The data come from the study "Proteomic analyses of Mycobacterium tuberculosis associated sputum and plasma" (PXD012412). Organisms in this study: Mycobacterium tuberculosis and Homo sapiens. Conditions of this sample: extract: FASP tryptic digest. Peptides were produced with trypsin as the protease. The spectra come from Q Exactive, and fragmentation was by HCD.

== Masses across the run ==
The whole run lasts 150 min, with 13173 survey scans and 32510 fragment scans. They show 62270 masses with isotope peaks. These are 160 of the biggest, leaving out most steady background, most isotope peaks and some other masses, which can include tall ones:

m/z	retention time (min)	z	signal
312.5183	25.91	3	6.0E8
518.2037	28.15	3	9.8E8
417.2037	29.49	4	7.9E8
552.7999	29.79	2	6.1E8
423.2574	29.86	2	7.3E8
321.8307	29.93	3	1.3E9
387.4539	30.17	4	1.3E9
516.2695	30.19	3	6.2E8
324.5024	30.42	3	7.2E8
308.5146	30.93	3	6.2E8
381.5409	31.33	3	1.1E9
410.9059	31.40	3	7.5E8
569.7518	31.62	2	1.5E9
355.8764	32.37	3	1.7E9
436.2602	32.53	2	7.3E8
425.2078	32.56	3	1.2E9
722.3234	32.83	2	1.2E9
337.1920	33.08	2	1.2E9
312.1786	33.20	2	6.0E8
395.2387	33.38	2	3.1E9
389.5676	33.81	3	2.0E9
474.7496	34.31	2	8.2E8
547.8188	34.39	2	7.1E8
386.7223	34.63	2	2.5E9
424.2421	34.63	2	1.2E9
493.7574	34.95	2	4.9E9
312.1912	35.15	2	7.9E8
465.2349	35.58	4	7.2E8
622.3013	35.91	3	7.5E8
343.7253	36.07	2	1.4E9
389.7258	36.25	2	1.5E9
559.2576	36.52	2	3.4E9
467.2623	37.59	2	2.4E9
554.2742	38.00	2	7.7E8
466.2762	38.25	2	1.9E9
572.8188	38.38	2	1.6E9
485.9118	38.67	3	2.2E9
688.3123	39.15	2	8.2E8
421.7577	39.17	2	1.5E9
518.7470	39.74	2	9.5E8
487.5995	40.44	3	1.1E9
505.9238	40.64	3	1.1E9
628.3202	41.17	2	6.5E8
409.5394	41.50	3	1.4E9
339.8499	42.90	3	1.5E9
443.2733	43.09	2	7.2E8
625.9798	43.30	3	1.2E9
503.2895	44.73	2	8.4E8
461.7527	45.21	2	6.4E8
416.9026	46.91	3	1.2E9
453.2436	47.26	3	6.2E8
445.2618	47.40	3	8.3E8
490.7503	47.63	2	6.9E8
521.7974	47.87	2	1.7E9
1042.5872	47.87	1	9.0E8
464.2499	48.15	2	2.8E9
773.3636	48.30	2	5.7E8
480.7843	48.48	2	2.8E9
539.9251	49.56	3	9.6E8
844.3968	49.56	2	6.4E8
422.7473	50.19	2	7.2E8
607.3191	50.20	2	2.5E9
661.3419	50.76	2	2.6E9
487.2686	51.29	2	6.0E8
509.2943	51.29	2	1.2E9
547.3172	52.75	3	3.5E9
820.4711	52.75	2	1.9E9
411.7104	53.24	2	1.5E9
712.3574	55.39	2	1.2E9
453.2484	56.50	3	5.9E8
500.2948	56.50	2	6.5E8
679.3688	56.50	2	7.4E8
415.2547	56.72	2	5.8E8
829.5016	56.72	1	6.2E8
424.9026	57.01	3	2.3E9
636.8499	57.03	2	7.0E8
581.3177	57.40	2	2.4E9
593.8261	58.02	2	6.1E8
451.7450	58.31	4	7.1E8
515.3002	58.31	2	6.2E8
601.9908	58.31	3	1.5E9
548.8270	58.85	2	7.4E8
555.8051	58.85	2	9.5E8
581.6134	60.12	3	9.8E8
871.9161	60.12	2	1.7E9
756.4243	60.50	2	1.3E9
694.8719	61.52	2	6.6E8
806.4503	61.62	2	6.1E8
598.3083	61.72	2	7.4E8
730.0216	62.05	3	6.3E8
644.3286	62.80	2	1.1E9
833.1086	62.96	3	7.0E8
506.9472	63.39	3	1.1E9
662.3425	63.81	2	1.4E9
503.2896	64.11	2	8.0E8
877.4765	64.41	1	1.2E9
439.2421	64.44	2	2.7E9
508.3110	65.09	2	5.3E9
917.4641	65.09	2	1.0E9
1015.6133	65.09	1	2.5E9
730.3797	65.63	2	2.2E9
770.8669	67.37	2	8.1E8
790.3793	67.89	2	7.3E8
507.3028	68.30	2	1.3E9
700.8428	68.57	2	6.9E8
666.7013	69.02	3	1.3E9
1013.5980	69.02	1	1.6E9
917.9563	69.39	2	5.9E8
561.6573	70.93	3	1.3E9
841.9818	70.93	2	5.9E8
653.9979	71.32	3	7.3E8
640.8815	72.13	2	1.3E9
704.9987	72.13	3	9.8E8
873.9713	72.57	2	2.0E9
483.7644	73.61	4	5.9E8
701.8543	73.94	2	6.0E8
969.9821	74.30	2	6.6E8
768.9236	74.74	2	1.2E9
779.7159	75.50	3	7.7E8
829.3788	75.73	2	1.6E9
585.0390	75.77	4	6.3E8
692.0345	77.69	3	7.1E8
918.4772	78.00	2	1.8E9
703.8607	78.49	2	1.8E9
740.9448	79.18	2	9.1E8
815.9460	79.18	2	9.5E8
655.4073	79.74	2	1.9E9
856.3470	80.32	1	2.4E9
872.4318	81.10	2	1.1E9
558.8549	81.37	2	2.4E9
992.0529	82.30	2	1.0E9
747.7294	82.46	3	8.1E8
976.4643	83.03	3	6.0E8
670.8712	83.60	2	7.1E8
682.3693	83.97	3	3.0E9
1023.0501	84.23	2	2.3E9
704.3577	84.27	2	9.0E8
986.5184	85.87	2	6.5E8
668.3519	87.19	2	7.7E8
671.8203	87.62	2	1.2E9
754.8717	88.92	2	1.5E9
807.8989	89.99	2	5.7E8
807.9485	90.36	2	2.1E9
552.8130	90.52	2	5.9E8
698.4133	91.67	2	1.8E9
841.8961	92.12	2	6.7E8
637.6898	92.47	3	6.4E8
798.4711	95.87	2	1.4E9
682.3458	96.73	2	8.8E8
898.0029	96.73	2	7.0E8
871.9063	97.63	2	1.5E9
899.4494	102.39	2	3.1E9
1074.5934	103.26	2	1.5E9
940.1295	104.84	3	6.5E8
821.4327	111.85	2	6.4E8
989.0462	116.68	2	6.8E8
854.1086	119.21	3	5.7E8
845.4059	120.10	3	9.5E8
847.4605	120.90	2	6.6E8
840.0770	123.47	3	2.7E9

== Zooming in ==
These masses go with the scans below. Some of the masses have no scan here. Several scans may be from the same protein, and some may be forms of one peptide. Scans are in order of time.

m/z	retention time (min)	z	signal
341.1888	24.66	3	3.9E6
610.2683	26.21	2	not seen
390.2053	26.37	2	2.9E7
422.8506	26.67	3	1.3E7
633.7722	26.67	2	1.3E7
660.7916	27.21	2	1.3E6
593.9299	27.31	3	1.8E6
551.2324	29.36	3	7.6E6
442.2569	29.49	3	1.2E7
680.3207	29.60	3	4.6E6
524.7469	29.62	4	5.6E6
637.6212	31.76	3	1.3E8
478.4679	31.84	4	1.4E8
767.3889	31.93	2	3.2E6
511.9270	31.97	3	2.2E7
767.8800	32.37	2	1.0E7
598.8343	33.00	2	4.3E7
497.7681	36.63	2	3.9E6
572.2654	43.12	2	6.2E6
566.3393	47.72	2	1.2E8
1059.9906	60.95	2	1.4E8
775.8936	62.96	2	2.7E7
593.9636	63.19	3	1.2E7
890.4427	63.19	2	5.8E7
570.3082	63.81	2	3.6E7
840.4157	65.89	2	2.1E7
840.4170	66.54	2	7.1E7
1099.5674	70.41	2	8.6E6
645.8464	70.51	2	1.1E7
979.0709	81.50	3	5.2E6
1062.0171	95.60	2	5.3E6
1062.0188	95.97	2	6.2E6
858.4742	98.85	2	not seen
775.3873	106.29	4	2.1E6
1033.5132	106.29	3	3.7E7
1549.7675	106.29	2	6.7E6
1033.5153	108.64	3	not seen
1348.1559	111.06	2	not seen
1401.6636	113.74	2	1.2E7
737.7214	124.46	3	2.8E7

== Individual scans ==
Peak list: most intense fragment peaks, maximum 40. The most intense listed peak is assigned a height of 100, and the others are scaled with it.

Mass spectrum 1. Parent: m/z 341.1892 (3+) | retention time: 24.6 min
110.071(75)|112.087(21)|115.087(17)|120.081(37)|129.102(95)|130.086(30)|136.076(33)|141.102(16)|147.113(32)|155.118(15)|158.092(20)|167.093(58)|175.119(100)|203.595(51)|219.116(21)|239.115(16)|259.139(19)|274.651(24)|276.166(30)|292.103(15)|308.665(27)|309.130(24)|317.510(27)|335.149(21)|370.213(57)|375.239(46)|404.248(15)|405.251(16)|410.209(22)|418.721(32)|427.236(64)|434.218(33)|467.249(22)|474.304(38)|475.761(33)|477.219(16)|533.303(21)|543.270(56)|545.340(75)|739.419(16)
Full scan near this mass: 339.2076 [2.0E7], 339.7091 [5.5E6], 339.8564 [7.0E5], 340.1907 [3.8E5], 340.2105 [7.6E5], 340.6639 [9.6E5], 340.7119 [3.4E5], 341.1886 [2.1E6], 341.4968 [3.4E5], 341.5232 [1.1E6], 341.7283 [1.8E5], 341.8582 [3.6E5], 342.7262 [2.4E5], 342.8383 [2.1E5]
Ions assigned: y1 = 175.119, immonium H = 110.071, y5 = 545.340, y7++ = 427.236, y6++ = 370.213, y3 = 375.239, y4 = 474.304, y8++ = 475.761, y7-NH3++ = 418.721, y2 = 276.166, y8+++ = 317.510, int NH(cam) = 309.130, y8-NH3++ = 467.249, immonium R-NH3 = 112.087, y1-NH3 = 158.092, y2-NH3 = 259.139, a2 = 141.102, y6 = 739.419, b4++ = 239.115, b4 = 477.219
Proposed sequence: APNH(cam)AVVTR (highly likely)

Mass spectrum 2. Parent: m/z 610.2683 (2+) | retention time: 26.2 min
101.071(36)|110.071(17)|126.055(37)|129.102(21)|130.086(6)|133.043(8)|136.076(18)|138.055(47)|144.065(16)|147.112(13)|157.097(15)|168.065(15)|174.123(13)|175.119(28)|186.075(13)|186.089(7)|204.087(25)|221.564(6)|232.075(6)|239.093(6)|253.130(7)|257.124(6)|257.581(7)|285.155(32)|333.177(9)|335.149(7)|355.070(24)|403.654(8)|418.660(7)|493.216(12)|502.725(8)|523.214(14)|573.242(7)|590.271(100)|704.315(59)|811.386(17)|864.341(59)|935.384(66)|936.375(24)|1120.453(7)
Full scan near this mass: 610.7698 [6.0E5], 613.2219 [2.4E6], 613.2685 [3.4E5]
Ions assigned: y5 = 590.271, y8 = 935.384, y6 = 704.315, y7 = 864.341, immonium Q = 101.071, b3 = 285.155, y1 = 175.119, a2 = 129.102, b2 = 157.097, y9-H2O++ = 523.214, y4 = 493.216, immonium C(cam) = 133.043, int GQ = 186.089, y5-NH3 = 573.242, y10 = 1120.453, y2 = 335.149, int AC(cam) = 232.075, int GQA = 257.124
Proposed sequence: VGQAC(cam)NPSAC(cam)R (almost certain)

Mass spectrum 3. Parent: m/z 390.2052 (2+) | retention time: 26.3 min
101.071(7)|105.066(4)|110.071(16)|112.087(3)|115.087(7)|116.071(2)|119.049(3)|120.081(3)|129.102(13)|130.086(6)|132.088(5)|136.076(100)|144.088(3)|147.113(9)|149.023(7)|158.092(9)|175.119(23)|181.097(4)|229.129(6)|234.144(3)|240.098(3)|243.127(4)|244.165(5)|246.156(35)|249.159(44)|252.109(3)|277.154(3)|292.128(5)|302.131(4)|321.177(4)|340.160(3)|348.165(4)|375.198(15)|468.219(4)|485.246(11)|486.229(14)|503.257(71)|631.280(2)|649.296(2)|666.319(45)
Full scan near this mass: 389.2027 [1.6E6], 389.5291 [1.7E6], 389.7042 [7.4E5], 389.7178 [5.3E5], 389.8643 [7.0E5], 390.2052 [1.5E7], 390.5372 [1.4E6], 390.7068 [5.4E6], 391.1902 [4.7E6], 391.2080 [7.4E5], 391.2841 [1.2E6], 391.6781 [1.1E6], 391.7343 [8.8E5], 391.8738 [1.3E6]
Ions assigned: immonium Y = 136.076, y5 = 503.257, y6 = 666.319, a2 = 249.159, y2 = 246.156, y1 = 175.119, y3 = 375.198, y5-NH3 = 486.229, y5-H2O = 485.246, y1-NH3 = 158.092, y2-NH3 = 229.129, int YGA = 292.128, y5-H2O++ = 243.127, b2 = 277.154, immonium R-NH3 = 112.087, y6-NH3 = 649.296
Proposed sequence: IYGAEAR (highly likely); alternatively IYEGAAR (less likely)

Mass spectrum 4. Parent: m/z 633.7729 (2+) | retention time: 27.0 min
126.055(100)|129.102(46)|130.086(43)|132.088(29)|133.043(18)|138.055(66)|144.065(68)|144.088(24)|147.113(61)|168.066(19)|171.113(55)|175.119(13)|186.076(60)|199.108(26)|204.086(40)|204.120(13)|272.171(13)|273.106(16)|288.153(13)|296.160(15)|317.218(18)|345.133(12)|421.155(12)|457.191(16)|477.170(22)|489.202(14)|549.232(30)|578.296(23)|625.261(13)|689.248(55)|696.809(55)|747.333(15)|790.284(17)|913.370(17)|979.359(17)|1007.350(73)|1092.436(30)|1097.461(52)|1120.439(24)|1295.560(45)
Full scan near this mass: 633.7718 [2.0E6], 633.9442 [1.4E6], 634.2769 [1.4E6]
Ions assigned: b8 = 1007.350, y1 = 147.113, b5 = 689.248, y1-H2O = 129.102, y1-NH3 = 130.086, a9 = 1092.436, b9 = 1120.439, y5 = 578.296, b3 = 477.170, immonium C(cam) = 133.043, y3 = 317.218, a8 = 979.359, prec-NH3++ = 625.261
Proposed sequence: RC(cam)C(cam)PDTC(cam)GIK (almost certain)

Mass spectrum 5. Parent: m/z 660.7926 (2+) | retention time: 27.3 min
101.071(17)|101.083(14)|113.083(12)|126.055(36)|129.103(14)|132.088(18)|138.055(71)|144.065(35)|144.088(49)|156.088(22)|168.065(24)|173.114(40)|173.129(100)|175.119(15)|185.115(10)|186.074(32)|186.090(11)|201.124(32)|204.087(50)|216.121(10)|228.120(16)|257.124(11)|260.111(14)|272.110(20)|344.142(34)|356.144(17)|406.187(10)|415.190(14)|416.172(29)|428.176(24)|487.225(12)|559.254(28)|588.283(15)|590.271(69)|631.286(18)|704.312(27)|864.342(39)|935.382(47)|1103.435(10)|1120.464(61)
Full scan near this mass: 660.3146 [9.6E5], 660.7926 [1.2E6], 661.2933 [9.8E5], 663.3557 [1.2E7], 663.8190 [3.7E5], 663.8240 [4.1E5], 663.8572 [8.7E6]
Compared with scan 2, the neutral mass is about 101.05 Da heavier. The peaks in common include scan 2's y1, y5, y6, y7, y8 and y10.
Ions assigned: a2 = 173.129, y5 = 590.271, y10 = 1120.464, y8 = 935.382, y7 = 864.342, b2 = 201.124, y6 = 704.312, immonium Q = 101.071, y1 = 175.119, int GQA = 257.124, y10-NH3 = 1103.435, y3 = 406.187
Proposed sequence: TVGQAC(cam)NPSAC(cam)R (almost certain)

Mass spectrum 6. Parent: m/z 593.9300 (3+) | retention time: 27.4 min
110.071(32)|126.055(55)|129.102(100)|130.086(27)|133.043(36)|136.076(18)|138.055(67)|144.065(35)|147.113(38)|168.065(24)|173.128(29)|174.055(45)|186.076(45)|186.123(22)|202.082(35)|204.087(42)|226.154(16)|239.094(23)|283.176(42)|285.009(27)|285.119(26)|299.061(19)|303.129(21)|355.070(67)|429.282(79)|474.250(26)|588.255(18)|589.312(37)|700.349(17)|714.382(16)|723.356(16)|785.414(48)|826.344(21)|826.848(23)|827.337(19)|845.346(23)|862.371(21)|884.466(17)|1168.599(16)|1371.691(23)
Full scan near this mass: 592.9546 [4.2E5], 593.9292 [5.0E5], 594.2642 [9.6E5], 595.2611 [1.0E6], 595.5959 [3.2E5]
Ions assigned: y1-H2O = 129.102, y4 = 429.282, int PGK = 283.176, y1 = 147.113, y5 = 589.312, immonium C(cam) = 133.043, y1-NH3 = 130.086, b7 = 845.346, y13++ isotope = 826.848, y13++ = 826.344, b7-H2O = 827.337, prec-NH3+++ = 588.255, y6-NH3 = 700.349, b2 = 226.154
Proposed sequence: KPEC(cam)QSDW(diox)QC(cam)PGKK (about even)

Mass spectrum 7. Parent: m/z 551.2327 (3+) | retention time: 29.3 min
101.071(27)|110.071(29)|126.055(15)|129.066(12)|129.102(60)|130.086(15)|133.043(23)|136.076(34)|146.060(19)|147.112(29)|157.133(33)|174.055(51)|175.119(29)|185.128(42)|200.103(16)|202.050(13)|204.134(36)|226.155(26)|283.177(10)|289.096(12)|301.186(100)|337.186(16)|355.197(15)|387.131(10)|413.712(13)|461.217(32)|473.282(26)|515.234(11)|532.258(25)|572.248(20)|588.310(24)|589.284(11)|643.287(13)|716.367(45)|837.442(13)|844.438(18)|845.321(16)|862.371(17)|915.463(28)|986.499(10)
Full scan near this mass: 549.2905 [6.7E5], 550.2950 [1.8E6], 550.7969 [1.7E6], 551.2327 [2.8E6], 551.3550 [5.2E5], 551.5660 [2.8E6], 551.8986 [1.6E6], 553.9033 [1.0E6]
Ions assigned: y3 = 301.186, y1-H2O = 129.102, y2 = 204.134, y4 = 461.217, y1 = 147.112, immonium Q = 101.071, b2 = 226.155, immonium C(cam) = 133.043, y5-NH3 = 572.248, b3-H2O = 337.186, y1-NH3 = 130.086, b3 = 355.197, b5 = 643.287, int PEC(cam) = 387.131, y3-H2O = 283.177
Proposed sequence: KPEC(cam)QSDW(diox)QC(cam)PGK (highly likely)

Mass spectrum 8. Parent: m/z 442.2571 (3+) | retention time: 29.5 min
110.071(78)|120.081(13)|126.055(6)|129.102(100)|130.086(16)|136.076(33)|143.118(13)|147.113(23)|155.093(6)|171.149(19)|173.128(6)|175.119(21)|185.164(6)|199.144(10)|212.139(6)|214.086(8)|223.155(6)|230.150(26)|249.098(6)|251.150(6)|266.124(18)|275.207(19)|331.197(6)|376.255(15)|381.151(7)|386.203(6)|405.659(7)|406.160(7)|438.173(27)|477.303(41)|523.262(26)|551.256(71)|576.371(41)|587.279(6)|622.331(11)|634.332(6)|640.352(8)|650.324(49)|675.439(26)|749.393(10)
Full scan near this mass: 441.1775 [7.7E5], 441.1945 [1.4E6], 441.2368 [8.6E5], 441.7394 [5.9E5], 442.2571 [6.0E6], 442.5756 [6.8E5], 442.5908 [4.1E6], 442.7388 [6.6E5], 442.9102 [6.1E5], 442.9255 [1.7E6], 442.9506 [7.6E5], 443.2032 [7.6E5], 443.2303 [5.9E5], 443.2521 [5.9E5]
Ions assigned: y1-H2O = 129.102, immonium H = 110.071, b5 = 551.256, b6 = 650.324, y4 = 477.303, y5 = 576.371, b4 = 438.173, y4-H2O++ = 230.150, y6 = 675.439, a5 = 523.262, y1 = 147.113, y2 = 275.207, int VV-CO = 171.149, b2 = 266.124, y1-NH3 = 130.086, y3 = 376.255, a6 = 622.331, int VV = 199.144, b7 = 749.393, b3 = 381.151, int TTK = 331.197, b2-NH3 = 249.098
Proposed sequence: HQDGLVVVTTKK (almost certain)

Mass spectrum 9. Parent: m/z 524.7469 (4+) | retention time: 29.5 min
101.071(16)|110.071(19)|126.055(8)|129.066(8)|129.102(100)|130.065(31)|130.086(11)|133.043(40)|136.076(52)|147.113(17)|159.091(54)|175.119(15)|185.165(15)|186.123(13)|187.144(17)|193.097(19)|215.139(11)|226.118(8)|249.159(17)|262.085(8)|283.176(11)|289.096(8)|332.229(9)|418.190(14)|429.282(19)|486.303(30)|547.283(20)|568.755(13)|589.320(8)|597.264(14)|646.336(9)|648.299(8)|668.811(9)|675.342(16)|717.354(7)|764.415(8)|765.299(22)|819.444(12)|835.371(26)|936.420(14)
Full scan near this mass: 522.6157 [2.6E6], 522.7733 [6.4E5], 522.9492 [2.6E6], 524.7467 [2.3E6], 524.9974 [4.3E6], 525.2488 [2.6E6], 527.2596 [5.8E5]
Ions assigned: y1-H2O = 129.102, immonium W = 159.091, immonium Y = 136.076, immonium C(cam) = 133.043, y4 = 486.303, y1 = 147.113, immonium Q = 101.071, b9++ = 568.755, y1-NH3 = 130.086, y2 = 332.229, y5 = 646.336
Proposed sequence: YKKPEC(cam)QSDWQC(cam)PGK(cam)K (less likely); alternatively YK(cam)KPEC(cam)QSDWQC(cam)PGKK (less likely); alternatively YKK(cam)PEC(cam)QSDWQC(cam)PGKK (less likely); alternatively (cam)-YKKPEC(cam)QSDWQC(cam)PGKK (less likely)

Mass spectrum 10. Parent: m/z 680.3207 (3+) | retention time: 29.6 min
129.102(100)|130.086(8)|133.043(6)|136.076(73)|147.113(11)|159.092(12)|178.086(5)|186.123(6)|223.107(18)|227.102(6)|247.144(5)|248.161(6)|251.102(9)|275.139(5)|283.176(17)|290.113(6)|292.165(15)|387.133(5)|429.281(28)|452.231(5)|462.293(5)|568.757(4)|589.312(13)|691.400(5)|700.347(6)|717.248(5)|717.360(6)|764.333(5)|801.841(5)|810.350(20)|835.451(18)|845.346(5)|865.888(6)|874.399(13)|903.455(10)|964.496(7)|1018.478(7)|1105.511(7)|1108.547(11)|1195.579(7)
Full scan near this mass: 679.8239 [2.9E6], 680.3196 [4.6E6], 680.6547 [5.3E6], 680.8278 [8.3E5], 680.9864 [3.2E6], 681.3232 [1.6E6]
Ions assigned: y1-H2O = 129.102, immonium Y = 136.076, y4 = 429.281, y13++ = 810.350, int PGK = 283.176, b2 = 292.165, y5 = 589.312, y14++ = 874.399, immonium W = 159.092, y1 = 147.113, y7 = 903.455, y1-NH3 = 130.086, y9 = 1105.511, y8 = 1018.478, immonium C(cam) = 133.043, int GK = 186.123, y6-NH3 = 700.347, int PE = 227.102, y14-NH3++ = 865.888, y7++ = 452.231, y13-NH3++ = 801.841, b2-NH3 = 275.139, int PEC(cam)QSD = 717.248, int PEC(cam) = 387.133, b9++ = 568.757
Proposed sequence: YKKPEC(cam)QSDWQC(cam)PGKK (almost certain)
Another precursor seems to contribute: YSGSEGSTQTLTK (2+, m/z 679.82): y2 = 248.161, b2 = 251.102, y4 = 462.293, y6 = 691.400, y8 = 835.451, y9 = 964.496, y11 = 1108.547, y12 = 1195.579

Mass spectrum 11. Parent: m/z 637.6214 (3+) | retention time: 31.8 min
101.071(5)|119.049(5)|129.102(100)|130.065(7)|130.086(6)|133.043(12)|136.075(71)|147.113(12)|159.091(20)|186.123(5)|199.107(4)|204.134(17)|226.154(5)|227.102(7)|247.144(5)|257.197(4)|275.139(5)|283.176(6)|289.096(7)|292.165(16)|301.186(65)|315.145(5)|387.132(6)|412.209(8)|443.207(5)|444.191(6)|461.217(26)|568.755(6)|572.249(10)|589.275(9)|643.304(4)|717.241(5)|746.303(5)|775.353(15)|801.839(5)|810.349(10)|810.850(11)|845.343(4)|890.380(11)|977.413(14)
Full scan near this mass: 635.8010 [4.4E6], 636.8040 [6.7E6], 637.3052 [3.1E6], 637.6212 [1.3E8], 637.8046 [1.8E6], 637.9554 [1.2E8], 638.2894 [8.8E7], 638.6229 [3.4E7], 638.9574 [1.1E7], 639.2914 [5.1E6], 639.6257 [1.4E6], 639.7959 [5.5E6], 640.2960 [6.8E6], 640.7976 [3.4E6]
Compared with scan 10, the neutral mass is about 128.10 Da lighter. The peaks in common include scan 10's b2, b9++ and y1. Moved by the same mass: scan 10's y4 to 301.186 (y3 here), y5 to 461.217 (y4 here), y7 to 775.353 (y6 here), y8 to 890.380 (y7 here), y9 to 977.413 (y8 here).
Ions assigned: y1-H2O = 129.102, immonium Y = 136.075, y3 = 301.186, y4 = 461.217, immonium W = 159.091, y2 = 204.134, b2 = 292.165, y6 = 775.353, y8 = 977.413, immonium C(cam) = 133.043, y1 = 147.113, y13++ isotope = 810.850, y7 = 890.380, y5-NH3 = 572.249, y13++ = 810.349, y5 = 589.275, int PE = 227.102, int C(cam)Q = 289.096, y3-H2O = 283.176, y4-NH3 = 444.191, int PEC(cam) = 387.132, y1-NH3 = 130.086, b9++ = 568.755, b2-NH3 = 275.139, immonium Q = 101.071, y13-NH3++ = 801.839, int KP = 226.154, y4-H2O = 443.207, y2-H2O = 186.123, y12++ = 746.303, int WQ = 315.145, int PE-CO = 199.107, int KK = 257.197
Proposed sequence: YKKPEC(cam)QSDWQC(cam)PGK (almost certain)

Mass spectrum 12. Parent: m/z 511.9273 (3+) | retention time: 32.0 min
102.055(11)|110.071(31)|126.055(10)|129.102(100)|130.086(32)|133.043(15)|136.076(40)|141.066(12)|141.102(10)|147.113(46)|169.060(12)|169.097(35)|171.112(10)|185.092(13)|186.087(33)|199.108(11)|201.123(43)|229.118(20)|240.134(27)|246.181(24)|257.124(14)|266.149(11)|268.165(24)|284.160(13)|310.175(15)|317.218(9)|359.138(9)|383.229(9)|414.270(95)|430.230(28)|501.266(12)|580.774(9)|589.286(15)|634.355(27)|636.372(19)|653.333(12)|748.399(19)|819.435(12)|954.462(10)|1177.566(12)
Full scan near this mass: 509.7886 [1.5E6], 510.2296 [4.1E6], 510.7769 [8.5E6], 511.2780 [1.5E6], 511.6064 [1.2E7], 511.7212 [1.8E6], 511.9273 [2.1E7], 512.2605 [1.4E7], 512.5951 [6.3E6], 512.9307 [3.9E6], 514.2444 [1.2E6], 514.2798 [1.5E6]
Ions assigned: y1-H2O = 129.102, y4 = 414.270, y1 = 147.113, a2 = 201.123, immonium Y = 136.076, int PA = 169.097, int AN = 186.087, y1-NH3 = 130.086, y6 = 634.355, int PAV = 268.165, y2 = 246.181, b2 = 229.118, y7 = 748.399, immonium C(cam) = 133.043, y11++ = 589.286, y11 = 1177.566, y12++ = 653.333, y8 = 819.435, immonium E = 102.055, int PT = 199.108, int AV = 171.112, int PA-CO = 141.102, int PTC(cam) = 359.138, y11-NH3++ = 580.774, y3 = 317.218
Proposed sequence: VEKPTC(cam)ANGYPAVK (almost certain)

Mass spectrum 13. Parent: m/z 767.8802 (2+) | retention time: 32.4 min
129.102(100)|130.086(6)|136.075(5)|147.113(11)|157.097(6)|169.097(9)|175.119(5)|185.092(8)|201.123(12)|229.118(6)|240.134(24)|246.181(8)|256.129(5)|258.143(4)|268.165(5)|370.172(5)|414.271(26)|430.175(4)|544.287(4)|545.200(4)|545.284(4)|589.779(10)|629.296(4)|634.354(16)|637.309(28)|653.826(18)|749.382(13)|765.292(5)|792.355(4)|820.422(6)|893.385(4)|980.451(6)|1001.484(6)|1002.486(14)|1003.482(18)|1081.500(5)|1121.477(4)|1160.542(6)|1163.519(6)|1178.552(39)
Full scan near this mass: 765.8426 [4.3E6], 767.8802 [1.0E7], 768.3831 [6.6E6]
Against scan 12, this peptide measures about 0.99 Da heavier. The peaks in common include that scan's b2, y1, y2, y4 and y6. Moved by the same mass, divided by the ion's charge: scan 12's y7 to 749.382, y8 to 820.422, y11 to 1178.552, y11++ to 589.779, y12++ to 653.826.
Ions assigned: y1-H2O = 129.102, y11 = 1178.552, y4 = 414.271, int EK-H2O = 240.134, y12++ = 653.826, y6 = 634.354, y7 = 749.382, a2 = 201.123, y1 = 147.113, y11++ = 589.779, int PA = 169.097, y2 = 246.181, b2 = 229.118, y11-H2O = 1160.542, y8 = 820.422, y9 = 980.451, y1-NH3 = 130.086, immonium Y = 136.075, int PAV = 268.165, y10 = 1081.500, int EK = 258.143, int PTC(cam)AN(deam) = 545.200, int PTC(cam)A = 430.175
Proposed sequence: VEKPTC(cam)AN(deam)GYPAVK (almost certain)

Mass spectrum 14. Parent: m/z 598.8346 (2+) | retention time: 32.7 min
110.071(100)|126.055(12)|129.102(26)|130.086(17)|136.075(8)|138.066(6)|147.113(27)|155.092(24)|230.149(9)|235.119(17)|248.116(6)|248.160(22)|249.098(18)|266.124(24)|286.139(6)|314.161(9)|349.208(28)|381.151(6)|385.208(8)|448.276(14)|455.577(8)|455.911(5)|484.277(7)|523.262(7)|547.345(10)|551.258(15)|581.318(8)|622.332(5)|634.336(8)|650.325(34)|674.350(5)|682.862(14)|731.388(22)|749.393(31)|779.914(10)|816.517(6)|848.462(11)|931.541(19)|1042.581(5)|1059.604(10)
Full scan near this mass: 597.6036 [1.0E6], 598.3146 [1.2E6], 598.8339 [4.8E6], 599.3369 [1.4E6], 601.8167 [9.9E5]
Relative to scan 8, the neutral mass is about 128.09 Da lighter. The peaks in common include scan 8's b2, b3, b5, b6, b7 and y1. Moved by the same mass: that scan's y3 to 248.160 (y2 here), y4 to 349.208 (y3 here), y5 to 448.276 (y4 here), y6 to 547.345 (y5 here).
Ions assigned: immonium H = 110.071, b6 = 650.325, b7 = 749.393, y3 = 349.208, y1 = 147.113, y1-H2O = 129.102, b2 = 266.124, b7-H2O = 731.388, y2 = 248.160, y9 = 931.541, b2-NH3 = 249.098, y1-NH3 = 130.086, b5 = 551.258, y4 = 448.276, b8 = 848.462, y5 = 547.345, y10 = 1059.604, y2-H2O = 230.149, int DGLV = 385.208, a5 = 523.262, b3 = 381.151, int DGL = 286.139, y8 = 816.517, b2-H2O = 248.116, y10-NH3 = 1042.581, a6 = 622.332
Proposed sequence: HQDGLVVVTTK (almost certain)

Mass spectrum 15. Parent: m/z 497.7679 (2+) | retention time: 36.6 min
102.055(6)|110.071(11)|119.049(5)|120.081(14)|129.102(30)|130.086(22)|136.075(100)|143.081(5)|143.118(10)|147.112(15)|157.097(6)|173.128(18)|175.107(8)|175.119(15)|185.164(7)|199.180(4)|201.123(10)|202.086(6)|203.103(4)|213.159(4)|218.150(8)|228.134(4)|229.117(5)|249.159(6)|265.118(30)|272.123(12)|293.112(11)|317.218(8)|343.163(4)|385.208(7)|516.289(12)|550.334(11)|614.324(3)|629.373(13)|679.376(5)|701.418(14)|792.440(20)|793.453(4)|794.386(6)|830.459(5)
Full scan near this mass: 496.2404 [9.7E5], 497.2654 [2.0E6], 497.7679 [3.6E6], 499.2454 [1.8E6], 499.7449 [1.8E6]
Ions assigned: immonium Y = 136.075, y6 = 792.440, y1 = 175.119, y5 = 629.373, y4 = 516.289, a2 = 175.107, b2 = 203.103
Proposed sequence: TTYLNVQR (almost certain)

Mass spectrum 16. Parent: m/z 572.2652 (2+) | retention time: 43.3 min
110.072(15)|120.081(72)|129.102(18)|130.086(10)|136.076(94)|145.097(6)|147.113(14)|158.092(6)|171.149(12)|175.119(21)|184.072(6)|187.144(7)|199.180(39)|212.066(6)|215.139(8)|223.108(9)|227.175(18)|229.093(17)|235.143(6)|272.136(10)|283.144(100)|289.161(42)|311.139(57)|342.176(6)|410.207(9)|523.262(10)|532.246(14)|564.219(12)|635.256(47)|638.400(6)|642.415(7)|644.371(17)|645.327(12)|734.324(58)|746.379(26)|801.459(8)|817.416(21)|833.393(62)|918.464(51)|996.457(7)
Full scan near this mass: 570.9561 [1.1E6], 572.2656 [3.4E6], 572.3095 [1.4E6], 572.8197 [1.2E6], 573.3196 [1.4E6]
Ions assigned: a2 = 283.144, immonium Y = 136.076, immonium F = 120.081, y7 = 833.393, y6 = 734.324, b2 = 311.139, y5 = 635.256, y2 = 289.161, y1 = 175.119, y4 = 564.219, y2-NH3 = 272.136, b3 = 410.207, y8 = 996.457, y1-NH3 = 158.092
Proposed sequence: FYVVAC(cam)DNR (almost certain)
Another precursor seems to contribute: ILTATIENNR (2+, m/z 572.82): b2 = 227.175, y4 = 532.246, y5 = 645.327, y6 = 746.379, y7 = 817.416, y8 = 918.464

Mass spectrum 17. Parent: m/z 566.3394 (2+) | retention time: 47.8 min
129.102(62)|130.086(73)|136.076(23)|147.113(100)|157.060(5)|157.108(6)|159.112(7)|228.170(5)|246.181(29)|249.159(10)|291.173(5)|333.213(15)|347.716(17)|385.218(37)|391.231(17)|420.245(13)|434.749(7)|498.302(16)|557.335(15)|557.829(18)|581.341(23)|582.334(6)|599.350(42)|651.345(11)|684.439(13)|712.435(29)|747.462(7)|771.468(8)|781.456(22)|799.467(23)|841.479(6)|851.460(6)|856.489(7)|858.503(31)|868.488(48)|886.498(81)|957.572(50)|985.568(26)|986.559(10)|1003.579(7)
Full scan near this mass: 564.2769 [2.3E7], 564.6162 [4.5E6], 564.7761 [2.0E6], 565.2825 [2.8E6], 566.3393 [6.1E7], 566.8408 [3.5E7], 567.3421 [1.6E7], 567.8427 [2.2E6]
Ions assigned: y1 = 147.113, b8 = 886.498, y1-NH3 = 130.086, y1-H2O = 129.102, a9 = 957.572, b8-H2O = 868.488, b5 = 599.350, b3 = 385.218, a8 = 858.503, b6 = 712.435, y2 = 246.181, b9 = 985.568, b5-H2O = 581.341, b7 = 799.467, b7-H2O = 781.456, prec-NH3++ = 557.829, b6-H2O++ = 347.716, b7-H2O++ = 391.231, b4 = 498.302, prec-H2O++ = 557.335, y3 = 333.213, y4 = 420.245, a6 = 684.439, a7 = 771.468, y7 = 747.462, b8-H2O++ = 434.749, b5-H2O++ = 291.173, y2-H2O = 228.170
Proposed sequence: RIDITLSSVK (almost certain)

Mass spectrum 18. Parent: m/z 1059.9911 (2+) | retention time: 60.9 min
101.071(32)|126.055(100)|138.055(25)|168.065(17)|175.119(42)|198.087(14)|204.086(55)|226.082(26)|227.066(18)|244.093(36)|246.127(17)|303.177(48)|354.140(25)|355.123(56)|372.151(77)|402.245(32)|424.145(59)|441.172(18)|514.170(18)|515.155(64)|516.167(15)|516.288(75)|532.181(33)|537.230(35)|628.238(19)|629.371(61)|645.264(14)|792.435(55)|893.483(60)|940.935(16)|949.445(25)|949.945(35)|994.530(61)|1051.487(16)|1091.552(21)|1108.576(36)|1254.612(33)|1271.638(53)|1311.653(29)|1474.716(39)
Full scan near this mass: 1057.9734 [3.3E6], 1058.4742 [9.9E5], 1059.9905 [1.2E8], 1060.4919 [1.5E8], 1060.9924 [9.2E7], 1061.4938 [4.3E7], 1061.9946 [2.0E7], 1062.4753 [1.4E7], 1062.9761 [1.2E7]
Compared with scan 15, the neutral mass is about 1124.45 Da heavier. Shared peaks include that scan's y1, y4, y5 and y6.
Ions assigned: b3 = 372.151, y4 = 516.288, b4-NH3 = 515.155, y5 = 629.371, y8 = 994.530, y7 = 893.483, b3-NH3 = 355.123, y6 = 792.435, y2 = 303.177, y1 = 175.119, y10 = 1474.716, b2 = 244.093, b4 = 532.181, a1 = 101.071, y3 = 402.245, y9 = 1311.653, b2-H2O = 226.082, b3-H2O = 354.140, b5-NH3 = 628.238, b4-H2O = 514.170, b2-NH3 = 227.066, b5 = 645.264
Proposed sequence: QDQC(cam)IYN(hexnac)TTYLNVQR (more likely than not)

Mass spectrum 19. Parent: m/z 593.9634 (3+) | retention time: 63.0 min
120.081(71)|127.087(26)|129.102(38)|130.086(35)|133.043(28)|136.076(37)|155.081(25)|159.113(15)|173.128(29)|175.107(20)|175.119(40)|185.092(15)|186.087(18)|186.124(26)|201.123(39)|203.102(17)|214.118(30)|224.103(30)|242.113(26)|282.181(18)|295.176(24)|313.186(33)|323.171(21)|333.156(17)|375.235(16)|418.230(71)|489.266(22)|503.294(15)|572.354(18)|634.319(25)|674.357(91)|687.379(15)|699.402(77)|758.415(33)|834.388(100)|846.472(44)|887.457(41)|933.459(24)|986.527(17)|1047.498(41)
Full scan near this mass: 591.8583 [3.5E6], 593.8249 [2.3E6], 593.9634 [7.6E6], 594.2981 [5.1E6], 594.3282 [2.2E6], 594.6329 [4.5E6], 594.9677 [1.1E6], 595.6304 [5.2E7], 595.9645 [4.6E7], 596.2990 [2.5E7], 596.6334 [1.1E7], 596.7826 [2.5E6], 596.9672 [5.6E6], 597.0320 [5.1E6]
Ions assigned: y7 = 834.388, y6 = 674.357, immonium F = 120.081, y9 = 1047.498, y1 = 175.119, int NVV = 313.186, immonium C(cam) = 133.043, b6 = 634.319, y8 = 933.459, a2 = 175.107, b2 = 203.102, int FAN = 333.156, y3 = 375.235, b2-H2O = 185.092, y4 = 503.294
Proposed sequence: TTFANVVNVC(cam)GNQSIR (almost certain)
Another precursor seems to contribute: GPSVFPLAPSSK (2+, m/z 593.82): b2 = 155.081, b3 = 242.113, y4 = 418.230, y5 = 489.266, y7 = 699.402, y8 = 846.472

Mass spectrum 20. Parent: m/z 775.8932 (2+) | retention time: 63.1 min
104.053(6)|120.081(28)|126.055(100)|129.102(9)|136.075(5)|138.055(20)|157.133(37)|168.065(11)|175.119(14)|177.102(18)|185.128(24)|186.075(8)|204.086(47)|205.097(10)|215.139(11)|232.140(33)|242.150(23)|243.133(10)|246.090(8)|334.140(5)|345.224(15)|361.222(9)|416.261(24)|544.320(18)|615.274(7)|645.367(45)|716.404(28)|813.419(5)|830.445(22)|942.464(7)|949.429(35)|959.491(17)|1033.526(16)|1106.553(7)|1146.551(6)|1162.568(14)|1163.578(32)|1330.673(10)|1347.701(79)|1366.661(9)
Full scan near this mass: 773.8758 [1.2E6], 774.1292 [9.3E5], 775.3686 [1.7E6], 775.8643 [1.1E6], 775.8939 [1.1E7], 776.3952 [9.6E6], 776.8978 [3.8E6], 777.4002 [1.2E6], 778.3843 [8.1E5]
Ions assigned: none made
Proposed sequence: unidentified

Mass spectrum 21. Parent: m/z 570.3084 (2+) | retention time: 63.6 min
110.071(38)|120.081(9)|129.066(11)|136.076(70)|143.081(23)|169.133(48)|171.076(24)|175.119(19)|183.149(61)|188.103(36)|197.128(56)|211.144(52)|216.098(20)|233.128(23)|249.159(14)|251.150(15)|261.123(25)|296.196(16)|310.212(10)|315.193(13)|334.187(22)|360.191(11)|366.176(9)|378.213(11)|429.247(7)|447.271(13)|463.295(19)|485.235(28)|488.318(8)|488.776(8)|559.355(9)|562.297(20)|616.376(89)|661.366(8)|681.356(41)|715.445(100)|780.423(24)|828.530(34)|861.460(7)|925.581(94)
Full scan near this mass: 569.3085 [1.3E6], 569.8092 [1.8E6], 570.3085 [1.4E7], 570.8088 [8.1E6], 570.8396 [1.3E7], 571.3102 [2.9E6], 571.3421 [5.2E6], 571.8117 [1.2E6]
Ions assigned: immonium Y = 136.076, y6 = 681.356, immonium H = 110.071, y4 = 485.235, b2 = 261.123, y7 = 780.423, a2 = 233.128, int PVH = 334.187, int PVHLD = 562.297, int PVV = 296.196, int PVHL = 447.271, b3 = 360.191, int HLD = 366.176, y9++ = 488.776
Proposed sequence: YPVVPVHLDT (almost certain)

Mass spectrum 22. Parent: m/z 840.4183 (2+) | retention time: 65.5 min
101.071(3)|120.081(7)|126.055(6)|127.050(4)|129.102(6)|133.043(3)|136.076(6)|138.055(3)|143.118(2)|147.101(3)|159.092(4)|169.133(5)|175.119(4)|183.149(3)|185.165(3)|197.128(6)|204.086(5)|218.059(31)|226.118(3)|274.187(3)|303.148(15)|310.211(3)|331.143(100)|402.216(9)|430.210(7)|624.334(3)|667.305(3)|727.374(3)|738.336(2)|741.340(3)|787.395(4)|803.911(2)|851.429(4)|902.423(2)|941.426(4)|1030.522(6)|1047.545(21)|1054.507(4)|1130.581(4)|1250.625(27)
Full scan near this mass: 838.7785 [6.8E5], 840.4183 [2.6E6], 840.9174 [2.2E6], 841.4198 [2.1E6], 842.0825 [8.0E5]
Ions assigned: b3 = 331.143, b2 = 218.059, y9 = 1250.625, a3 = 303.148, a4 = 402.216, b4 = 430.210, immonium Y = 136.076, int VP = 197.128, y1-H2O = 129.102, int VP-CO = 169.133, y7 = 1054.507, y6 = 941.426, a1 = 133.043, int PVLAEN = 624.334, int LVP = 310.211, y4 = 741.340
Proposed sequence: C(cam)GLVPVLAENYN(hexnac)K (about even); alternatively C(cam)GLVPVLAEN(hexnac)YNK (about even)

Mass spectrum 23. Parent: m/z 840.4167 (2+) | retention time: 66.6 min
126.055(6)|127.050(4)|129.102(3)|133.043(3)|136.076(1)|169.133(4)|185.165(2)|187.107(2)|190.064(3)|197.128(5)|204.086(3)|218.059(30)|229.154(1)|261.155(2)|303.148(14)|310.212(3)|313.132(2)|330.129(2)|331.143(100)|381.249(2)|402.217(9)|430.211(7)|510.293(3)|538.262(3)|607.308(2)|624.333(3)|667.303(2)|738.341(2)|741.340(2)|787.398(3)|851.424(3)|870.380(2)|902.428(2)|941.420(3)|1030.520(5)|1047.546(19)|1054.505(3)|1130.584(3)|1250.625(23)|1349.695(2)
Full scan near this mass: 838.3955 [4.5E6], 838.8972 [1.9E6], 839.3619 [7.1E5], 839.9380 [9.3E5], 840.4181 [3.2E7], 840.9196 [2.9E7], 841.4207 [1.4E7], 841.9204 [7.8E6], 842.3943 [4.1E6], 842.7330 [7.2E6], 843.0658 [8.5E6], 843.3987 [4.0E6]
Ions assigned: b3 = 331.143, b2 = 218.059, y9 = 1250.625, a3 = 303.148, a4 = 402.217, b4 = 430.211, int VP = 197.128, int VP-CO = 169.133, int LVP = 310.212, y6 = 941.420, y7 = 1054.505, y1-H2O = 129.102, a1 = 133.043, int PVLAE = 510.293, a2 = 190.064, y4 = 741.340, int PVLA = 381.249, y5 = 870.380, y2 = 261.155, b3-H2O = 313.132, y10 = 1349.695, immonium Y = 136.076
Proposed sequence: C(cam)GLVPVLAEN(hexnac)YNK (more likely than not)

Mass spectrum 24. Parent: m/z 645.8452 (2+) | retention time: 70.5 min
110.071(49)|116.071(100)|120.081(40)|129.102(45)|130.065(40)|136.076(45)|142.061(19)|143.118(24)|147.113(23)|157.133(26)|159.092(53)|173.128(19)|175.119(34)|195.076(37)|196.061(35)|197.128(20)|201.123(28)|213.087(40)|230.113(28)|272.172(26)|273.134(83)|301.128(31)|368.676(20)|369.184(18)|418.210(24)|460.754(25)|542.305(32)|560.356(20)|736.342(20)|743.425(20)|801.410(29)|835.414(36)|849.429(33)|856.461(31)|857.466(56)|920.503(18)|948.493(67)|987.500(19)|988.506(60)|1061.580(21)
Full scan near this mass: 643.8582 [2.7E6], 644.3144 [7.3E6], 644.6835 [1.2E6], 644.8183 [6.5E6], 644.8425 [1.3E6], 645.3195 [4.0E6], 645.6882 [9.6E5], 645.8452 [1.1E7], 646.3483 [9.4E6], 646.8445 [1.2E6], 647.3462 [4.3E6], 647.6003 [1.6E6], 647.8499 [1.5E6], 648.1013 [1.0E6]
Ions assigned: y1 = 116.071, b8 = 948.493, immonium H = 110.071, y2-NH3 = 213.087, b7 = 835.414, y2 = 230.113, b7++ = 418.210, b9 = 1061.580, int PLLHC(cam)D = 736.342, b2 = 197.128, b5 = 560.356, a8 = 920.503
Proposed sequence: VPLLHC(cam)DLINP (almost certain)

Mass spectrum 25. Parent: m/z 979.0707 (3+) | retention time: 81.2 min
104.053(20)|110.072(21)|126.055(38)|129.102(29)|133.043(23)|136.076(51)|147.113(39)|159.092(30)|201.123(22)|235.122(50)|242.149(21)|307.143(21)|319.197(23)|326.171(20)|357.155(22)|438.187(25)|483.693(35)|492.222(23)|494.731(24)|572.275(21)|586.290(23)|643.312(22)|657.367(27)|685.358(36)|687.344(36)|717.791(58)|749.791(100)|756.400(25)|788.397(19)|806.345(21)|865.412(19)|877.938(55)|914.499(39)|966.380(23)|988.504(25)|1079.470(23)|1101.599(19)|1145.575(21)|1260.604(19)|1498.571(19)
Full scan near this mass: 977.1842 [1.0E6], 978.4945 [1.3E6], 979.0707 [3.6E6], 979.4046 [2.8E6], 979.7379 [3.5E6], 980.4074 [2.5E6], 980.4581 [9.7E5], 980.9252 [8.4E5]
Ions assigned: y12++ = 749.791, y12-CH4SO++ = 717.791, immonium Y = 136.076, y1 = 147.113, y1-H2O = 129.102, a1 = 133.043, b8 = 966.380, b9 = 1079.470, y4 = 492.222, b3 = 357.155, b7 = 806.345, y2 = 307.143, immonium M = 104.053, y12 = 1498.571
Proposed sequence: C(cam)PVTYGQC(cam)LMLNPPNFC(cam)EM(ox)DGQC(cam)K (highly likely)

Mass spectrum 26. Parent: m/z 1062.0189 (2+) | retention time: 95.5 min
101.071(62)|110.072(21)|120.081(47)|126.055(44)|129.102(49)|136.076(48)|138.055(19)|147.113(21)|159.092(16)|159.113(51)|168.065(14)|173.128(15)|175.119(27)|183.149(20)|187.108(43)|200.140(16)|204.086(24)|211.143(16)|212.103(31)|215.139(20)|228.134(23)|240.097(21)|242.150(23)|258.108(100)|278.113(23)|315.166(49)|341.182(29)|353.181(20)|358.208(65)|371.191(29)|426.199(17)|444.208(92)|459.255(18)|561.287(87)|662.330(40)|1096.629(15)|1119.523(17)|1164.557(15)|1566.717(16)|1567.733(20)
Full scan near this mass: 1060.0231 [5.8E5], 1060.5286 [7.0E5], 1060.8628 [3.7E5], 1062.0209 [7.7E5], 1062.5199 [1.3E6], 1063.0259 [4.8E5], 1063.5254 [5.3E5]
Ions assigned: int QE = 258.108, b4 = 444.208, y3 = 358.208, immonium Q = 101.071, a2 = 159.113, y1-H2O = 129.102, b3 = 315.166, immonium Y = 136.076, immonium F = 120.081, b2 = 187.108, y4 = 662.330, int PN = 212.103, y3-NH3 = 341.182, int QEI = 371.191, int VQ = 228.134, int IQ = 242.150, int QE-H2O = 240.097, y1 = 147.113, int QEI-H2O = 353.181, b4-H2O = 426.199, y7 = 1119.523, int VQ-CO = 200.140
Proposed sequence: SVQEIQATFFYFT(hexnac)PNK (about even); alternatively SVQEIQATFFYFTPN(hexnac)K (less likely)

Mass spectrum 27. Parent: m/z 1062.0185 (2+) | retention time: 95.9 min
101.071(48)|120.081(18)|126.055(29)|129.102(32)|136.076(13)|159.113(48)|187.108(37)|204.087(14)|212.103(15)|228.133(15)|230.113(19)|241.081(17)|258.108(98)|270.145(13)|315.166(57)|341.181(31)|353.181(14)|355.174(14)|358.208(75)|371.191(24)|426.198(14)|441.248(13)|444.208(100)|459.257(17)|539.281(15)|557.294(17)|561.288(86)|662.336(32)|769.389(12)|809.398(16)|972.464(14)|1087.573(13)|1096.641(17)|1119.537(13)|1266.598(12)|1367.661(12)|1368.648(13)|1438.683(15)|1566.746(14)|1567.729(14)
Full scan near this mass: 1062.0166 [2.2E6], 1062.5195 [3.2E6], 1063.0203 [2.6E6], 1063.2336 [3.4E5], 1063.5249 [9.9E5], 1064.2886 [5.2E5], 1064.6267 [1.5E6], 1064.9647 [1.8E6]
Ions assigned: b4 = 444.208, int QE = 258.108, y3 = 358.208, b3 = 315.166, immonium Q = 101.071, a2 = 159.113, b2 = 187.108, y4 = 662.336, y1-H2O = 129.102, y3-NH3 = 341.181, int QEI = 371.191, int QE-CO = 230.113, immonium F = 120.081, b5 = 557.294, y5 = 809.398, int VQ = 228.133, int PN = 212.103, y10 = 1438.683, b5-H2O = 539.281, y6 = 972.464, b4-H2O = 426.198, int QEI-H2O = 353.181, y11 = 1566.746, y7 = 1119.537, immonium Y = 136.076, y9 = 1367.661, y8 = 1266.598
Proposed sequence: SVQEIQATFFYFT(hexnac)PNK (about even); alternatively SVQEIQATFFYFTPN(hexnac)K (less likely)

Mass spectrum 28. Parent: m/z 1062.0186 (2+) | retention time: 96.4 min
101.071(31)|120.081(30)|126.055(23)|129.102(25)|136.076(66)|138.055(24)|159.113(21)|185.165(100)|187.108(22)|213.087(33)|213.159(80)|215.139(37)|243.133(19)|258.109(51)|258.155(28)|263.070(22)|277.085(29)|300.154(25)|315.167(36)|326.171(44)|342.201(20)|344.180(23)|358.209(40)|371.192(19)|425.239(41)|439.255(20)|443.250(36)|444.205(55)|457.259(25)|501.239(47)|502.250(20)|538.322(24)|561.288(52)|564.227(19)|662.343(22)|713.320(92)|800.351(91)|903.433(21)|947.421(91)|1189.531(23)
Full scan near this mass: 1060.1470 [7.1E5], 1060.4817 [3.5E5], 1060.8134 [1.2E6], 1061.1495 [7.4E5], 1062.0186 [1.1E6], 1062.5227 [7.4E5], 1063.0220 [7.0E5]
Ions assigned: none made
Proposed sequence: unassigned

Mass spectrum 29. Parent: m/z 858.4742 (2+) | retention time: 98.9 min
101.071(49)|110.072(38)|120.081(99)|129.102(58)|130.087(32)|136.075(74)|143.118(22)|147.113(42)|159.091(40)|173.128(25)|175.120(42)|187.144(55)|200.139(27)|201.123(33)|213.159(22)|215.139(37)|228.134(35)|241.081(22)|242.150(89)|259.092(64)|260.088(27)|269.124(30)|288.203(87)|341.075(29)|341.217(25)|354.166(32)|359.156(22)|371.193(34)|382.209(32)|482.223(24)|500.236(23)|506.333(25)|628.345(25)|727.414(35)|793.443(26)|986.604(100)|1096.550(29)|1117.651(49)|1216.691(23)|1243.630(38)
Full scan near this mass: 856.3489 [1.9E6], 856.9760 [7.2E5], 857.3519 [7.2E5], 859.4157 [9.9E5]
Ions assigned: y9 = 986.604, immonium F = 120.081, b2 = 259.092, y1-H2O = 129.102, immonium Q = 101.071, y10 = 1117.651, y1 = 147.113, int ELQ = 371.193, y1-NH3 = 130.087, b3-H2O = 354.166, int PGNI = 382.209, int PGN = 269.124, int LQV = 341.217, y4 = 506.333, int PGNIVF = 628.345, b4-H2O = 482.223, b4 = 500.236, b2-H2O = 241.081
Proposed sequence: EELQVMPGNIVFVLK (highly likely)

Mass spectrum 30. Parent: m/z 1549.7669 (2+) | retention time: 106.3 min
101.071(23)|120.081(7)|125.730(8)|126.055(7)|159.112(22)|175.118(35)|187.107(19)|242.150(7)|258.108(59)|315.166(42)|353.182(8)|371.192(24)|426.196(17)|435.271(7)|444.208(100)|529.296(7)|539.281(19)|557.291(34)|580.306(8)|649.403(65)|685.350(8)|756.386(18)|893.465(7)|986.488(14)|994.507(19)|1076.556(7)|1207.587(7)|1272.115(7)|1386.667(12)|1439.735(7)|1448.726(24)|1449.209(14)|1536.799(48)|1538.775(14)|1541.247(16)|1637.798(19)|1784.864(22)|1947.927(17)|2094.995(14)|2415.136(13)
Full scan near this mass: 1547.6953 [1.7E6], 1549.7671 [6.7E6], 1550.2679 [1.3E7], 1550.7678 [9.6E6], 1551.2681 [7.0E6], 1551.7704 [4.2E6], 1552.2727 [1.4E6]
Ions assigned: b4 = 444.208, y5 = 649.403, int QE = 258.108, y11 = 1536.799, b3 = 315.166, y1 = 175.118, b5 = 557.291, int QEI = 371.192, immonium Q = 101.071, a2 = 159.112, b2 = 187.107, b5-H2O = 539.281, b7 = 756.386, b4-H2O = 426.196, prec-NH3++ = 1541.247, b9-H2O = 986.488, int QEI-H2O = 353.182, b6 = 685.350, y3 = 435.271, int IQ = 242.150, a5 = 529.296, immonium F = 120.081, y10 = 1439.735, y18++ = 1207.587, y7 = 893.465
Proposed sequence: SVQEIQATFFYFTPN(hexnac)KTEDTIFLR (highly likely)

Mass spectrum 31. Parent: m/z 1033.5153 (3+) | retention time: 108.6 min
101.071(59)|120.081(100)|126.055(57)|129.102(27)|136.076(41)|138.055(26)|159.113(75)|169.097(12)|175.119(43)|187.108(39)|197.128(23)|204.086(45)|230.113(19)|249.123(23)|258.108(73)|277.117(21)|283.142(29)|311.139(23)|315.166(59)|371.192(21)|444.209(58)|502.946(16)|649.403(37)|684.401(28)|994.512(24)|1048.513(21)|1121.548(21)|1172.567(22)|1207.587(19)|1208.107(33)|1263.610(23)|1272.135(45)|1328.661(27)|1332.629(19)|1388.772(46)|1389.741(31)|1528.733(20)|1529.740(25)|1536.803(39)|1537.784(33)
Ions assigned: immonium F = 120.081, a2 = 159.113, int QE = 258.108, immonium Q = 101.071, b3 = 315.166, b4 = 444.209, y1 = 175.119, immonium Y = 136.076, b2 = 187.108, y11 = 1536.803, y5 = 649.403, int FY-CO = 283.142, y8 = 994.512, int FY = 311.139, int TF = 249.123, y16++ = 1121.548, int QEI = 371.192, y18++ = 1207.587, int QE-CO = 230.113, b21++ = 1332.629, b2-H2O = 169.097
Proposed sequence: SVQEIQATFFYFTPN(hexnac)KTEDTIFLR (about even)

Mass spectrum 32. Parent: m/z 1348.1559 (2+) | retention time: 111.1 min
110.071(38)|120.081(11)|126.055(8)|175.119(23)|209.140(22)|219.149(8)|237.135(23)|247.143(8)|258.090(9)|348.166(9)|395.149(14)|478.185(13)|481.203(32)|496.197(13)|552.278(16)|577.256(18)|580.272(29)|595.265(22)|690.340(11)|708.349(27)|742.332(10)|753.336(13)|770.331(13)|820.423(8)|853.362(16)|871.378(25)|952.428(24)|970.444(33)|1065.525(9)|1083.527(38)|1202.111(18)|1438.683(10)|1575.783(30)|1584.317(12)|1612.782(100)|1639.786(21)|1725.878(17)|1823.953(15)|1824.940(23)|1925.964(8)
Ions assigned: y13 = 1612.782, immonium H = 110.071, b9 = 1083.527, b8 = 970.444, int PC(cam)HTVI = 708.349, b7 = 871.378, b8-H2O = 952.428, y1 = 175.119, y15 = 1824.940, int PC(cam)HTV = 595.265, y14 = 1725.878, b7-H2O = 853.362, int PC(cam)H = 395.149, b6 = 770.331, int PC(cam)HT = 496.197, y6 = 753.336, immonium F = 120.081, a6 = 742.332, int PC(cam) = 258.090, b9-H2O = 1065.525, y16 = 1925.964, a2 = 219.149, b2 = 247.143
Proposed sequence: VFEPC(cam)HTVIPPLLFYEGC(cam)VFDR (highly likely)

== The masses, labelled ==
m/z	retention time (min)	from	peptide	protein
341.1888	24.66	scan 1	APNH(cam)AVVTR	TF
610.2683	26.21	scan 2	VGQAC(cam)NPSAC(cam)R	FLNA
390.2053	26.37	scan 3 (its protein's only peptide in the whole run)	IYGAEAR	SDHA (rests on one peptide)
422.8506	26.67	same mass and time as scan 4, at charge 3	RC(cam)C(cam)PDTC(cam)GIK	SLPI
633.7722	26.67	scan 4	RC(cam)C(cam)PDTC(cam)GIK	SLPI
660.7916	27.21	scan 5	TVGQAC(cam)NPSAC(cam)R	FLNA
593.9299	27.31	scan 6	KPEC(cam)QSDW(diox)QC(cam)PGKK (only a guess)	SLPI, if the peptide is right
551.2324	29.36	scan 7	KPEC(cam)QSDW(diox)QC(cam)PGK	SLPI
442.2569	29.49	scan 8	HQDGLVVVTTKK	MUC5AC
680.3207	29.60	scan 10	YKKPEC(cam)QSDWQC(cam)PGKK	SLPI
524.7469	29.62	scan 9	YKKPEC(cam)QSDWQC(cam)PGK(cam)K (only a guess)	SLPI, if the peptide is right
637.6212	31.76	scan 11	YKKPEC(cam)QSDWQC(cam)PGK	SLPI
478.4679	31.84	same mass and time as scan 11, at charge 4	YKKPEC(cam)QSDWQC(cam)PGK	SLPI
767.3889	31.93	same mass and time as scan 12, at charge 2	VEKPTC(cam)ANGYPAVK	MUC5AC
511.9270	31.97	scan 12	VEKPTC(cam)ANGYPAVK	MUC5AC
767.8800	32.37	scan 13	VEKPTC(cam)AN(deam)GYPAVK	MUC5AC
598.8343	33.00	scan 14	HQDGLVVVTTK	MUC5AC
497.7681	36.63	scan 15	TTYLNVQR	ORM1
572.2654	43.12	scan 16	FYVVAC(cam)DNR	RNASE3
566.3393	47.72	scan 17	RIDITLSSVK	LGALS3BP
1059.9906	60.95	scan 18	QDQC(cam)IYN(hexnac)TTYLNVQR (uncertain)	ORM1, if the peptide is right
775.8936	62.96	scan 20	unassigned	-
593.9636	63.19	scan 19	TTFANVVNVC(cam)GNQSIR	RNASE3
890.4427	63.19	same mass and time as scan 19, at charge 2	TTFANVVNVC(cam)GNQSIR	RNASE3
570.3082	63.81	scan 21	YPVVPVHLDT	RNASE3
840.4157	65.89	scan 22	C(cam)GLVPVLAENYN(hexnac)K (site uncertain)	TF
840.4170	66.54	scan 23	C(cam)GLVPVLAEN(hexnac)YNK (uncertain)	TF, if the peptide is right
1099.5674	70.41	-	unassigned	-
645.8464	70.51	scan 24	VPLLHC(cam)DLINP	RNASE3
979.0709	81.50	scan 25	C(cam)PVTYGQC(cam)LMLNPPNFC(cam)EM(ox)DGQC(cam)K	SLPI
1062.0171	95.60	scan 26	SVQEIQATFFYFT(hexnac)PNK (site uncertain)	ORM1 (or a close relative)
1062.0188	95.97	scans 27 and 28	SVQEIQATFFYFT(hexnac)PNK (only a guess)	ORM1 (or a close relative), if the peptide is right
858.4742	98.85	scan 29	EELQVMPGNIVFVLK	NCF2
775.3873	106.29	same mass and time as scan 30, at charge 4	SVQEIQATFFYFTPN(hexnac)KTEDTIFLR	ORM1 (or a close relative)
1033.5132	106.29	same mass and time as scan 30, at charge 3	SVQEIQATFFYFTPN(hexnac)KTEDTIFLR	ORM1 (or a close relative)
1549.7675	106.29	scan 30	SVQEIQATFFYFTPN(hexnac)KTEDTIFLR	ORM1 (or a close relative)
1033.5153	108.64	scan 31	SVQEIQATFFYFTPN(hexnac)KTEDTIFLR (only a guess)	ORM1 (or a close relative), if the peptide is right
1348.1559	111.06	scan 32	VFEPC(cam)HTVIPPLLFYEGC(cam)VFDR	MUC5AC
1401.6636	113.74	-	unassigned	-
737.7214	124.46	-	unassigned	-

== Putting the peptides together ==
- Scans 1 and 22: 2 peptides of Serotransferrin (TF, P02787). These scans cover residues 421-433 and 601-609 of its 698 residues. Scan 23 may belong here too.
- Scans 2 and 5: 2 peptides of Filamin-A (FLNA, P21333). These scans cover residues 473-484 of its 2647 residues.
- Scans 4, 7, 10, 11 and 25: 5 peptides of Antileukoproteinase (SLPI, P03973). These scans cover residues 46-71 and 89-112 of its 132 residues. Scans 6 and 9 may belong here too.
- Scans 8, 12, 13, 14 and 32: 4 peptides of Mucin-5AC (MUC5AC, P98088). These scans cover residues 4891-4904, 5154-5175 and 5485-5496 of its 5654 residues.
- Scans 15, 26 and 30: 3 peptides of Alpha-1-acid glycoprotein 1 (ORM1, P02763). These scans cover residues 58-81 and 94-101 of its 201 residues. 2 of the peptides could also come from a close relative. Scans 18, 27 and 31 may belong here too.
- Scans 16, 19, 21 and 24: 4 peptides of Eosinophil cationic protein (RNASE3, P12724). These scans cover residues 73-88, 105-115, 133-141 and 149-158 of its 160 residues.